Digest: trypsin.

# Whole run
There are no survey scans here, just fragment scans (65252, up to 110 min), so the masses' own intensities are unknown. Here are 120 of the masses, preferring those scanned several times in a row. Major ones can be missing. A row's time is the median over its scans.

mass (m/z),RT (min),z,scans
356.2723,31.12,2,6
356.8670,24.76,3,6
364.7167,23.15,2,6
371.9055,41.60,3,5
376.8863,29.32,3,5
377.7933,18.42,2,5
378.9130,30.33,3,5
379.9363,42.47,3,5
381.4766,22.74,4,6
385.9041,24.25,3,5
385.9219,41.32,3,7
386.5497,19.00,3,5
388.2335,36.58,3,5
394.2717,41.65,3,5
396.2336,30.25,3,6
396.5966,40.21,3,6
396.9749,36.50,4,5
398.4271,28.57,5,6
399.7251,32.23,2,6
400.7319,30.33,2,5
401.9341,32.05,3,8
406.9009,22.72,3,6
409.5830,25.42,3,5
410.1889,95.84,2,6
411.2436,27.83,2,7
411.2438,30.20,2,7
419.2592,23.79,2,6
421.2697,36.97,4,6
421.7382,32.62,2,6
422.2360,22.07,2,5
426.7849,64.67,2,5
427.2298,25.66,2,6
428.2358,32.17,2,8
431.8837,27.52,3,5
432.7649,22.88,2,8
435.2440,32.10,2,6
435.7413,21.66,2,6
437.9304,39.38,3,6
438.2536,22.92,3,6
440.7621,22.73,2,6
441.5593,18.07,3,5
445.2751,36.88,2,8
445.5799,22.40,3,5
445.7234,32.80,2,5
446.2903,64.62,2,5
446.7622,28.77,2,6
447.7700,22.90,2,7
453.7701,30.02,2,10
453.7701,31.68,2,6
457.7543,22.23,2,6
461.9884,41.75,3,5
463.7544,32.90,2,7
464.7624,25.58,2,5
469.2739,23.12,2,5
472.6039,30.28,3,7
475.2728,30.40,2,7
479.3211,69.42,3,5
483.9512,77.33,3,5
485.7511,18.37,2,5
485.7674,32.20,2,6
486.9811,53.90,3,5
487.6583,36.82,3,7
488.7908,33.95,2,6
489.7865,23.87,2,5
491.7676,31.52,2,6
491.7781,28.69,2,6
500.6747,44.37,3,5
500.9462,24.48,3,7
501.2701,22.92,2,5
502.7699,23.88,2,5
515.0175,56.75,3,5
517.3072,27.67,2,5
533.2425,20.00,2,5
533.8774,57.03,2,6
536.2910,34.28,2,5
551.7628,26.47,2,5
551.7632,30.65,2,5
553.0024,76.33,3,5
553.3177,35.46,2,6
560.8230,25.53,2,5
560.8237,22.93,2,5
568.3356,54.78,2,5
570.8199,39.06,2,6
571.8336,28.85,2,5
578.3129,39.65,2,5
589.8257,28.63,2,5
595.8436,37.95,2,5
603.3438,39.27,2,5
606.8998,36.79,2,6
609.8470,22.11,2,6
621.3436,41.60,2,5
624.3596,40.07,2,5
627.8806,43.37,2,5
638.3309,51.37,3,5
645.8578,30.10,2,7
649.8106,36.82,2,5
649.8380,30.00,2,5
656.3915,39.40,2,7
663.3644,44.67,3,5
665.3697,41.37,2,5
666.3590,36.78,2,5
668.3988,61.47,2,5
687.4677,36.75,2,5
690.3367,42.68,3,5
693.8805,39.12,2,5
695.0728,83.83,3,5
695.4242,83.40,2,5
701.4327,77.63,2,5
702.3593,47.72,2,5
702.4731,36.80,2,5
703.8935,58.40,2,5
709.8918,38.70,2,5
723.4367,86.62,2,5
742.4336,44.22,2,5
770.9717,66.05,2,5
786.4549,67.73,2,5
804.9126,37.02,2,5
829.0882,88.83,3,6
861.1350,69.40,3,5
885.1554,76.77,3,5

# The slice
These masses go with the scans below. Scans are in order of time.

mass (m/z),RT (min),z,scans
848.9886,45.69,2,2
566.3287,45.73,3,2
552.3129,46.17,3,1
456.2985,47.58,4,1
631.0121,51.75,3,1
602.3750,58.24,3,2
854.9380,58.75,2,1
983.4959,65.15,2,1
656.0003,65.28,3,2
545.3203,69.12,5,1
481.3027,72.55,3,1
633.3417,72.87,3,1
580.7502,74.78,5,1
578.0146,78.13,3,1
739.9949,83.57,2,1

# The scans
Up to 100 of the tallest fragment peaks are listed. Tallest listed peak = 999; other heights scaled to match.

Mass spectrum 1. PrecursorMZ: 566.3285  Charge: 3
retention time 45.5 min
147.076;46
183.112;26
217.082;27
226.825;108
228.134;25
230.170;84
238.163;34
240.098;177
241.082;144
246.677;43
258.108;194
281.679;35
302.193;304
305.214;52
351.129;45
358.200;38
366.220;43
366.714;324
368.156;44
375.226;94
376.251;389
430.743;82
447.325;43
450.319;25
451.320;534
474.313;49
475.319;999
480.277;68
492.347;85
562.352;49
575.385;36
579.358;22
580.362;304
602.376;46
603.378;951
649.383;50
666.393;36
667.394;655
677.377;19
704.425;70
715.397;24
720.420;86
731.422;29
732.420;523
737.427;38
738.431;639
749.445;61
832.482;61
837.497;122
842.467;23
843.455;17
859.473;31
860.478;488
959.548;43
ID: [TMTpro]-AVQEQVASEK[TMTpro]
Probability correct: 99%
Peak assignments: 451.320 y1 | 580.362 y2 | 667.394 y3 | 738.431 y4 | 837.497 y5 | 376.251 b1 | 475.319 b2 | 603.378 b3 | 732.420 b4 | 860.478 b5 | 959.548 b6 | 562.352 y2-H2O | 281.679 y2-H2O++ | 649.383 y3-H2O | 720.420 y4-H2O | 715.397 b4-NH3 | 842.467 b5-H2O | 843.455 b5-NH3 | 447.325 a2 | 575.385 a3 | 704.425 a4 | 832.482 a5 | 217.082 internal-SE | 228.134 internal-VQ | 240.098 internal-QE-H2O | 258.108 internal-QE | 305.214 whole tag

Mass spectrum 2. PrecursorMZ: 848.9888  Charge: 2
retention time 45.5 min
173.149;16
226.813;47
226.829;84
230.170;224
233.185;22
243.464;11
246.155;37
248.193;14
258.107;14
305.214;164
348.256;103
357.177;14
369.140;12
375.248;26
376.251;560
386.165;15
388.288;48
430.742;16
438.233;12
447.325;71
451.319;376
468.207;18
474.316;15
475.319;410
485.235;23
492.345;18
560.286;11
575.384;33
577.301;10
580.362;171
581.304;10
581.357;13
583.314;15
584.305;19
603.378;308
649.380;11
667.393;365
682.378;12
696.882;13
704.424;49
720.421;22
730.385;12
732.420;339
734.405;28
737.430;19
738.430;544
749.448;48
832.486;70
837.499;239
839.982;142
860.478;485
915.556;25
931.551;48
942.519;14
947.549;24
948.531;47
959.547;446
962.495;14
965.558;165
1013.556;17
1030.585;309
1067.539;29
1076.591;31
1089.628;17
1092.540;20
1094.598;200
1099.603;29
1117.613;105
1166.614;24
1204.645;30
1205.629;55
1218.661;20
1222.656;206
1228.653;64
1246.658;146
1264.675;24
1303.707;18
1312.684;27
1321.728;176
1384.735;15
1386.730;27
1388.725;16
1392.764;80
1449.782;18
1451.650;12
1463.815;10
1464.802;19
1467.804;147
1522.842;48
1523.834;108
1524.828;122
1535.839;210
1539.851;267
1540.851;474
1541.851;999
Same neutral mass as scan 1, in a different charge state and at about the same time. Shared peaks include that scan's b4, b5, b6, y1, y2, y3, y4 and y5.
ID: [TMTpro]-AVQEQVASEK[TMTpro]
Probability correct: 99%
Peak assignments: 451.319 y1 | 580.362 y2 | 667.393 y3 | 738.430 y4 | 837.499 y5 | 965.558 y6 | 1094.598 y7 | 1222.656 y8 | 1321.728 y9 | 376.251 b1 | 475.319 b2 | 603.378 b3 | 732.420 b4 | 860.478 b5 | 959.547 b6 | 1030.585 b7 | 1117.613 b8 | 1246.658 b9 | 649.380 y3-H2O | 720.421 y4-H2O | 947.549 y6-H2O | 948.531 y6-NH3 | 1076.591 y7-H2O | 1204.645 y8-H2O | 1205.629 y8-NH3 | 1303.707 y9-H2O | 942.519 b6-NH3 | 1013.556 b7-NH3 | 1099.603 b8-H2O | 1228.653 b9-H2O | 348.256 a1 | 447.325 a2 | 575.384 a3 | 704.424 a4 | 832.486 a5 | 931.551 a6 | 1089.628 a8 | 1218.661 a9 | 839.982 precursor-H2O++ | 258.107 internal-QE | 357.177 internal-VQE | 386.165 internal-QEQ | 485.235 internal-VQEQ | 305.214 whole tag

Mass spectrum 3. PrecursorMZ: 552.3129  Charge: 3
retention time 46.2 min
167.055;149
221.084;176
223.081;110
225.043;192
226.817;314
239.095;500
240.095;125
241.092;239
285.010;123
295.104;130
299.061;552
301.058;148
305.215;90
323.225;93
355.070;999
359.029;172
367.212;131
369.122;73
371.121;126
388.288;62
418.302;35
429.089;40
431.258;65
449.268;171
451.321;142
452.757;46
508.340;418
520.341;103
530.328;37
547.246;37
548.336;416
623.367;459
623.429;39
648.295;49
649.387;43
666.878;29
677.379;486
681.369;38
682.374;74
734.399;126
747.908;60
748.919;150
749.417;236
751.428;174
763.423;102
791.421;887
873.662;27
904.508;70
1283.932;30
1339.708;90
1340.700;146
ID: [TMTpro]-GSVENIQDGK[TMTpro]
Probability correct: 99%
Peak assignments: 451.321 y1 | 508.340 y2 | 623.367 y3 | 751.428 y4 | 449.268 b2 | 548.336 b3 | 677.379 b4 | 791.421 b5 | 904.508 b6 | 734.399 y4-NH3 | 367.212 y4-H2O++ | 431.258 b2-H2O | 530.328 b3-H2O | 520.341 a3 | 649.387 a4 | 763.423 a5 | 305.215 whole tag

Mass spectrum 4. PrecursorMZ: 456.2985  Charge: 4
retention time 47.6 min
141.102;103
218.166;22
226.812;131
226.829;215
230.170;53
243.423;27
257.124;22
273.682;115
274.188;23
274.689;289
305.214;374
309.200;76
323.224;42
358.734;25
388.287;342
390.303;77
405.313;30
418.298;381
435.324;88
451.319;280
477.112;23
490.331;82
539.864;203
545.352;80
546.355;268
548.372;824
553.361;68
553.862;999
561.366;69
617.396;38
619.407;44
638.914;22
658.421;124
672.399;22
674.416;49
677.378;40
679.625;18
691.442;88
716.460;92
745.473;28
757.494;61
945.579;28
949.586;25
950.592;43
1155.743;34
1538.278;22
ID: [TMTpro]-IQAGK[TMTpro]PAPK[TMTpro]
Probability correct: 99%
Peak assignments: 451.319 y1 | 548.372 y2 | 274.689 y2++ | 619.407 y3 | 716.460 y4 | 358.734 y4++ | 638.914 y7++ | 418.298 b1 | 546.355 b2 | 617.396 b3 | 674.416 b4 | 553.862 b5++ | 545.352 b5-NH3++ | 390.303 a1 | 257.124 internal-QAG | 490.331 internal-GK[TMTpro] | 561.366 internal-AGK[TMTpro] | 658.421 internal-AGK[TMTpro]P | 305.214 whole tag

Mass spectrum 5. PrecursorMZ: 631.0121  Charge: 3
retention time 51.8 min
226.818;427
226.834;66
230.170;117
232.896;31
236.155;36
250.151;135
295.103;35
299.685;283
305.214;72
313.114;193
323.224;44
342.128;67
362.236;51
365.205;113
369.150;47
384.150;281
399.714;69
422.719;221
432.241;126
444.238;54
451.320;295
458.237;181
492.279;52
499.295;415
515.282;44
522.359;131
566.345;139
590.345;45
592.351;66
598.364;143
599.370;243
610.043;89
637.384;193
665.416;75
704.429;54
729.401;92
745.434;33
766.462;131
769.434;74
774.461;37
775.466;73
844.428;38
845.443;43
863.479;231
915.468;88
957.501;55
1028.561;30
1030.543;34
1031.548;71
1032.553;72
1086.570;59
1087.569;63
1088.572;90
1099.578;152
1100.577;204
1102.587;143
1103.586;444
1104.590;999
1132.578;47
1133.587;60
ID: [TMTpro]-GHVMN[Deamidated]ALPEDAK[TMTpro]
Probability correct: 99%
Peak assignments: 451.320 y1 | 522.359 y2 | 637.384 y3 | 863.479 y5 | 432.241 y5++ | 362.236 b1 | 499.295 b2 | 250.151 b2++ | 598.364 b3 | 299.685 b3++ | 729.401 b4 | 365.205 b4++ | 844.428 b5 | 422.719 b5++ | 915.468 b6 | 458.237 b6++ | 342.128 internal-PED | 305.214 whole tag

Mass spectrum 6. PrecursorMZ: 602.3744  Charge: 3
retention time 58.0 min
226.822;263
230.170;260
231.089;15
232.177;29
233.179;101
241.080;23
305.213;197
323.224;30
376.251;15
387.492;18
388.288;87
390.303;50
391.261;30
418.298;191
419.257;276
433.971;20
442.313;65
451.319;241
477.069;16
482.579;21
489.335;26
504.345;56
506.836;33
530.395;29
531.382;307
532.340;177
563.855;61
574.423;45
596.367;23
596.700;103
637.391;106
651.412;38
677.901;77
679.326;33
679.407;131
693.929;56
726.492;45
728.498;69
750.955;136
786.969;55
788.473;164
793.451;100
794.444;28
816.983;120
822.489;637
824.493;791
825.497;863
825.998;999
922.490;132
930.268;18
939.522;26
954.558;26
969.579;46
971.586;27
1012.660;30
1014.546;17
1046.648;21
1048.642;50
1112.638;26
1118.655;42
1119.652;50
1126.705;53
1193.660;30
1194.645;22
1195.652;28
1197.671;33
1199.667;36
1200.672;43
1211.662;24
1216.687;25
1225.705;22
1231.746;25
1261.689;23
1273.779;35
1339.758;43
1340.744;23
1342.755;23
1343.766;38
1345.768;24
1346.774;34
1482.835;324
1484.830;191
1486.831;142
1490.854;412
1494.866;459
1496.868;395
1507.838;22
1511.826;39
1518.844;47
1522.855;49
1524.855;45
ID: [TMTpro]-NLFNEK[TMTpro]K[TMTpro]
Probability correct: 99%
Peak assignments: 451.319 y1 | 442.313 y2++ | 1012.660 y3 | 506.836 y3++ | 1126.705 y4 | 563.855 y4++ | 1273.779 y5 | 637.391 y5++ | 693.929 y6++ | 419.257 b1 | 532.340 b2 | 679.407 b3 | 793.451 b4 | 922.490 b5 | 677.901 b6++ | 391.261 a1 | 504.345 a2 | 651.412 a3 | 596.367 precursor-H2O+++ | 596.700 precursor-NH3+++ | 305.213 whole tag

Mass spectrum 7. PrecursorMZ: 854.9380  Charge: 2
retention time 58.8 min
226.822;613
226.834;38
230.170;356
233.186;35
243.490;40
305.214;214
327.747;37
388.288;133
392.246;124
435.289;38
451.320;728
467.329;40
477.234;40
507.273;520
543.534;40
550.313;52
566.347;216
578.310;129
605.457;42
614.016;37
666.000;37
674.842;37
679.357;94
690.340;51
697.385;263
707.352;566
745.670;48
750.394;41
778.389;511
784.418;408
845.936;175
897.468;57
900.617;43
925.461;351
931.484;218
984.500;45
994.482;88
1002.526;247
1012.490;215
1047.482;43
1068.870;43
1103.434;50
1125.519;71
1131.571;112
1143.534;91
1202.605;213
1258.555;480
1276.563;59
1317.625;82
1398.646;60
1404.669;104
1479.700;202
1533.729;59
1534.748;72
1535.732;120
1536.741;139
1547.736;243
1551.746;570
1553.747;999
ID: [TMTpro]-SDAEAFSMDK[TMTpro]
Probability correct: 99%
Peak assignments: 451.320 y1 | 566.347 y2 | 697.385 y3 | 784.418 y4 | 931.484 y5 | 1002.526 y6 | 1131.571 y7 | 1202.605 y8 | 1317.625 y9 | 392.246 b1 | 507.273 b2 | 578.310 b3 | 707.352 b4 | 778.389 b5 | 925.461 b6 | 1012.490 b7 | 1143.534 b8 | 1258.555 b9 | 994.482 b7-H2O | 1125.519 b8-H2O | 550.313 a3 | 679.357 a4 | 750.394 a5 | 897.468 a6 | 984.500 a7 | 845.936 precursor-H2O++ | 305.214 whole tag

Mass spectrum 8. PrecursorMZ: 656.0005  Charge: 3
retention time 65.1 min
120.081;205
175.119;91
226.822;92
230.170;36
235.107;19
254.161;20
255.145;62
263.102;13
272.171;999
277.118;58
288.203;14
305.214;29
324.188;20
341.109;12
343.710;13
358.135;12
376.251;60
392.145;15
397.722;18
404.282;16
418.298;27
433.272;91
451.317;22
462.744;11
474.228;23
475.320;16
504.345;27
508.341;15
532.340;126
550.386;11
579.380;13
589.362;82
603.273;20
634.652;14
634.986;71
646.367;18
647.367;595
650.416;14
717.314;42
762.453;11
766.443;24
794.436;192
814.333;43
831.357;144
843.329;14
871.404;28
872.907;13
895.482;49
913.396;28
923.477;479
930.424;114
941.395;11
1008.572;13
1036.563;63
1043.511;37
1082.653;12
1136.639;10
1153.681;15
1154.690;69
ID: [TMTpro]-AGVDFEIVNNESDPR
Probability correct: 99%
Peak assignments: 175.119 y1 | 272.171 y2 | 474.228 y4 | 603.273 y5 | 717.314 y6 | 831.357 y7 | 930.424 y8 | 1043.511 y9 | 376.251 b1 | 433.272 b2 | 532.340 b3 | 647.367 b4 | 794.436 b5 | 923.477 b6 | 1036.563 b7 | 254.161 y2-H2O | 255.145 y2-NH3 | 814.333 y7-NH3 | 913.396 y8-NH3 | 504.345 a3 | 766.443 a5 | 895.482 a6 | 1008.572 a7 | 235.107 internal-DF-CO | 263.102 internal-DF | 277.118 internal-FE | 358.135 internal-NNE | 392.145 internal-DFE | 120.081 F immonium | 305.214 whole tag

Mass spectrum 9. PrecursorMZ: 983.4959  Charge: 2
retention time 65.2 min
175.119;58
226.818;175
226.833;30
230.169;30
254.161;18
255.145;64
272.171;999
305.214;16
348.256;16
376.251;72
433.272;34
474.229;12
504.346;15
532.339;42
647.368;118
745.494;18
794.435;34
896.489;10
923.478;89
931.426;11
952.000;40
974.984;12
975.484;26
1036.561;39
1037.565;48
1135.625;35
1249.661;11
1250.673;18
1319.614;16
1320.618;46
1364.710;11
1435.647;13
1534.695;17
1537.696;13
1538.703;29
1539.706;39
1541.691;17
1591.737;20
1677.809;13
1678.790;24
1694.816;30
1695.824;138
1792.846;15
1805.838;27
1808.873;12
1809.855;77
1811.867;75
The same neutral mass as scan 8, in a different charge state and at about the same time. Recurring here: scan 8's b3, b4, b5, b6, b7, y1, y2 and y4.
ID: [TMTpro]-AGVDFEIVNNESDPR
Probability correct: 99%
Peak assignments: 175.119 y1 | 272.171 y2 | 474.229 y4 | 1319.614 y11 | 376.251 b1 | 433.272 b2 | 532.339 b3 | 647.368 b4 | 794.435 b5 | 923.478 b6 | 1036.561 b7 | 1135.625 b8 | 1249.661 b9 | 1694.816 b13 | 254.161 y2-H2O | 255.145 y2-NH3 | 348.256 a1 | 504.346 a3 | 974.984 precursor-NH3++ | 305.214 whole tag | 975.484 precursor-NH3++ iso1 | 1037.565 b7 iso1

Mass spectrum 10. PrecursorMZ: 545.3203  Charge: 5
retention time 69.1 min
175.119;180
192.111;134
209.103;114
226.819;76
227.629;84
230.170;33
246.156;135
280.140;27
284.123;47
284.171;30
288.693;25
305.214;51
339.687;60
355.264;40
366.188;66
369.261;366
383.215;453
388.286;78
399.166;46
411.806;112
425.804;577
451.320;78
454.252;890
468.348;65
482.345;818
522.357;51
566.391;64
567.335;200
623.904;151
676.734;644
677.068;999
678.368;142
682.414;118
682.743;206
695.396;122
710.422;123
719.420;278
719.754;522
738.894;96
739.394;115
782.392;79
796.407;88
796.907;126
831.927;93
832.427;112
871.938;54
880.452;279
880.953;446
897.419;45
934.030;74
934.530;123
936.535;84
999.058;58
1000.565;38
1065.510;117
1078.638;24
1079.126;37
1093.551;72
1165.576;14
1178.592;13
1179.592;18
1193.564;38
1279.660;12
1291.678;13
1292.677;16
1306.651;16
ID: [TMTpro]-K[TMTpro]ILPADNLRPWDQIAHAR
Probability correct: 99%
Peak assignments: 175.119 y1 | 246.156 y2 | 383.215 y3 | 192.111 y3++ | 454.252 y4 | 227.629 y4++ | 567.335 y5 | 284.171 y5++ | 695.396 y6 | 1093.551 y9 | 738.894 y12++ | 796.407 y13++ | 831.927 y14++ | 880.452 y15++ | 369.261 b1++ | 425.804 b2++ | 482.345 b3++ | 566.391 b5++ | 623.904 b6++ | 676.734 b12+++ | 719.420 b13+++ | 366.188 y3-NH3 | 678.368 y6-NH3 | 339.687 y6-NH3++ | 871.938 y15-NH3++ | 522.357 b4-NH3++ | 209.103 internal-AH | 280.140 internal-AHA | 284.123 internal-PAD | 399.166 internal-PWD | 305.214 whole tag | 677.068 b12+++ iso1 | 719.754 b13+++ iso1 | 739.394 y12++ iso1 | 796.907 y13++ iso1 | 832.427 y14++ iso1 | 880.953 y15++ iso1

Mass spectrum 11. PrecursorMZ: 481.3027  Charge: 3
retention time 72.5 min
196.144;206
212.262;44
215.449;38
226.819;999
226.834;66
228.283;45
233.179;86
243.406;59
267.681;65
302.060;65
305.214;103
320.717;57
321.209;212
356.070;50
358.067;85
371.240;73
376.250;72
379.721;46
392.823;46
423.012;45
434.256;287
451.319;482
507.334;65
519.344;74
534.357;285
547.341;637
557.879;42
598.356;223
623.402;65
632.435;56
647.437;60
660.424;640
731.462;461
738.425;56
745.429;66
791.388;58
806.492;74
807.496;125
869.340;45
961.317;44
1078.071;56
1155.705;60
ID: [TMTpro]-ELLALM[Oxidation]K[TMTpro]
Probability correct: 99%
Peak assignments: 451.319 y1 | 598.356 y2 | 434.256 b1 | 547.341 b2 | 660.424 b3 | 731.462 b4 | 534.357 y2-CH4SO | 647.437 y3-CH4SO | 519.344 a2 | 632.435 a3 | 305.214 whole tag

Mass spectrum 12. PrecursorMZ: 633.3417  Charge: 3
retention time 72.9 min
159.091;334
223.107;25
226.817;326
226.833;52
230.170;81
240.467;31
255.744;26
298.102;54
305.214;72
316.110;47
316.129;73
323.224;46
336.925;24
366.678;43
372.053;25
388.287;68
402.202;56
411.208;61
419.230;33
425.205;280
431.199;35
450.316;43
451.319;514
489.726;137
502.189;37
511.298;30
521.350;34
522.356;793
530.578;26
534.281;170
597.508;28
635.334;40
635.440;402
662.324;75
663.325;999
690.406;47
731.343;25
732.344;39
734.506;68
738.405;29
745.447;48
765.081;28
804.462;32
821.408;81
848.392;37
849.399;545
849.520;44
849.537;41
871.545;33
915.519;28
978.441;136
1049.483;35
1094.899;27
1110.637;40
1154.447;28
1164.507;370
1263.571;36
ID: [TMTpro]-GGDEWEADVLAK[TMTpro]
Probability correct: 99%
Peak assignments: 451.319 y1 | 522.356 y2 | 635.440 y3 | 734.506 y4 | 849.537 y5 | 534.281 b3 | 663.325 b4 | 849.399 b5 | 978.441 b6 | 1049.483 b7 | 1164.507 b8 | 1263.571 b9 | 635.334 a4 | 821.408 a5 | 298.102 internal-EAD-H2O | 316.110 internal-EAD | 316.129 internal-EW | 502.189 internal-WEAD | 159.091 W immonium | 305.214 whole tag

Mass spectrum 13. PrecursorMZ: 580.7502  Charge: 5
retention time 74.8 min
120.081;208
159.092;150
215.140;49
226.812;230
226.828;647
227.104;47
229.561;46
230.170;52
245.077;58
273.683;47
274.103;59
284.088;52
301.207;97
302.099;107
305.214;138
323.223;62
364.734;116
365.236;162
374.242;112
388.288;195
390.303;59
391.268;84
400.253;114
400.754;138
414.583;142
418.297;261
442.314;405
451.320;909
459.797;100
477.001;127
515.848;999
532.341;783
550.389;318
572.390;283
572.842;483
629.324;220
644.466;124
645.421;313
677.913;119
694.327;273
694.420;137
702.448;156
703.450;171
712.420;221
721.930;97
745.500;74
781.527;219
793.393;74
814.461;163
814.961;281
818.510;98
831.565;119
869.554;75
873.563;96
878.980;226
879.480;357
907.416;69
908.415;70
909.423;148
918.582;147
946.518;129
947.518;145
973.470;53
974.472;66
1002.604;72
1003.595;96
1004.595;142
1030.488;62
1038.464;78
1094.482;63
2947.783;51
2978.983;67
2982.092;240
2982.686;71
ID: [TMTpro]-ILLHHPEPISADEIFK[TMTpro]K[TMTpro]
Probability correct: 99%
Peak assignments: 451.320 y1 | 442.314 y2++ | 515.848 y3++ | 572.390 y4++ | 694.420 y6++ | 418.297 b1 | 644.466 b3 | 781.527 b4 | 391.268 b4++ | 918.582 b5 | 459.797 b5++ | 572.842 b7++ | 414.583 b8+++ | 677.913 b9++ | 814.461 b12++ | 878.980 b13++ | 712.420 b10-H2O++ | 390.303 a1 | 227.104 internal-PE | 245.077 internal-DE | 274.103 internal-SAD | 120.081 F immonium | 305.214 whole tag | 814.961 b12++ iso1 | 879.480 b13++ iso1
Further peaks fit a co-eluting peptide: [TMTpro]-LNIGEDVEEM[Oxidation]LR (3+), giving 532.341 b2 | 645.421 b3 | 702.448 b4 | 907.416 y7 | 946.518 b6

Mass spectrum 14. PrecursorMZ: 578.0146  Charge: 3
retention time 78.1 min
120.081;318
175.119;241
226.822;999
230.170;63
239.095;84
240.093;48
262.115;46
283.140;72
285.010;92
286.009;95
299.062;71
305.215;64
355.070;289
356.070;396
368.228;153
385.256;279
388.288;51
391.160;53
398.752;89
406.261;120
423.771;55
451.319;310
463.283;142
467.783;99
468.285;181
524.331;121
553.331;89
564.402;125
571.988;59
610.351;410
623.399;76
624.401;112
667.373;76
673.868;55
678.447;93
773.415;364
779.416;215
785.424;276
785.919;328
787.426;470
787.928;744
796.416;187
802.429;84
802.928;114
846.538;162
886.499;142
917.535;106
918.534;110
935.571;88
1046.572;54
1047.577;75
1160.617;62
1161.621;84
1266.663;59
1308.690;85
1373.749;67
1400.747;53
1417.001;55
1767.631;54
ID: [TMTpro]-ASFYINAIPK[TMTpro]
Probability correct: 60%
Also possible: something else (40%)
Peak assignments: 451.319 y1 | 846.538 y5 | 423.771 y5++ | 463.283 b2 | 610.351 b3 | 773.415 b4 | 886.499 b5 | 553.331 y7-NH3++ | 120.081 F immonium | 305.215 whole tag

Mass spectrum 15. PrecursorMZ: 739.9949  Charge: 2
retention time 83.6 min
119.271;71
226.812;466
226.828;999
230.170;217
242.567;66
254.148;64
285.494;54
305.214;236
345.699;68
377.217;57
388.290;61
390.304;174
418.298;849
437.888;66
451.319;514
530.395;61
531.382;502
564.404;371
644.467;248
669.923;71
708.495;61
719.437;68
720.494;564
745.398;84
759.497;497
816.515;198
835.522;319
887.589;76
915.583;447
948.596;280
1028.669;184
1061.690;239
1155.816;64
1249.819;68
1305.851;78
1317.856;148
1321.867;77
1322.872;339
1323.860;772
ID: [TMTpro]-LIIDGVLK[TMTpro]
Probability correct: 99%
Peak assignments: 451.319 y1 | 564.404 y2 | 720.494 y4 | 835.522 y5 | 1061.690 y7 | 418.298 b1 | 531.382 b2 | 644.467 b3 | 759.497 b4 | 816.515 b5 | 915.583 b6 | 1028.669 b7 | 390.304 a1 | 887.589 a6 | 305.214 whole tag

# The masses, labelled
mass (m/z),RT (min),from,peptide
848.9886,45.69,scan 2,[TMTpro]-AVQEQVASEK[TMTpro]
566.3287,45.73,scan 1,[TMTpro]-AVQEQVASEK[TMTpro]
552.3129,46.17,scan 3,[TMTpro]-GSVENIQDGK[TMTpro]
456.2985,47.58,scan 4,[TMTpro]-IQAGK[TMTpro]PAPK[TMTpro]
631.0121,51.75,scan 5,[TMTpro]-GHVMN[Deamidated]ALPEDAK[TMTpro]
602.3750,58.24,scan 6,[TMTpro]-NLFNEK[TMTpro]K[TMTpro]
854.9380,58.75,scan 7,[TMTpro]-SDAEAFSMDK[TMTpro]
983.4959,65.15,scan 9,[TMTpro]-AGVDFEIVNNESDPR
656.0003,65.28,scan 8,[TMTpro]-AGVDFEIVNNESDPR
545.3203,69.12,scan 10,[TMTpro]-K[TMTpro]ILPADNLRPWDQIAHAR
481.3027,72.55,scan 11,[TMTpro]-ELLALM[Oxidation]K[TMTpro]
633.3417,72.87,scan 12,[TMTpro]-GGDEWEADVLAK[TMTpro]
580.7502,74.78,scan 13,[TMTpro]-ILLHHPEPISADEIFK[TMTpro]K[TMTpro]
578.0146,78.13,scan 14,[TMTpro]-ASFYINAIPK[TMTpro] (uncertain)
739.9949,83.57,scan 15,[TMTpro]-LIIDGVLK[TMTpro]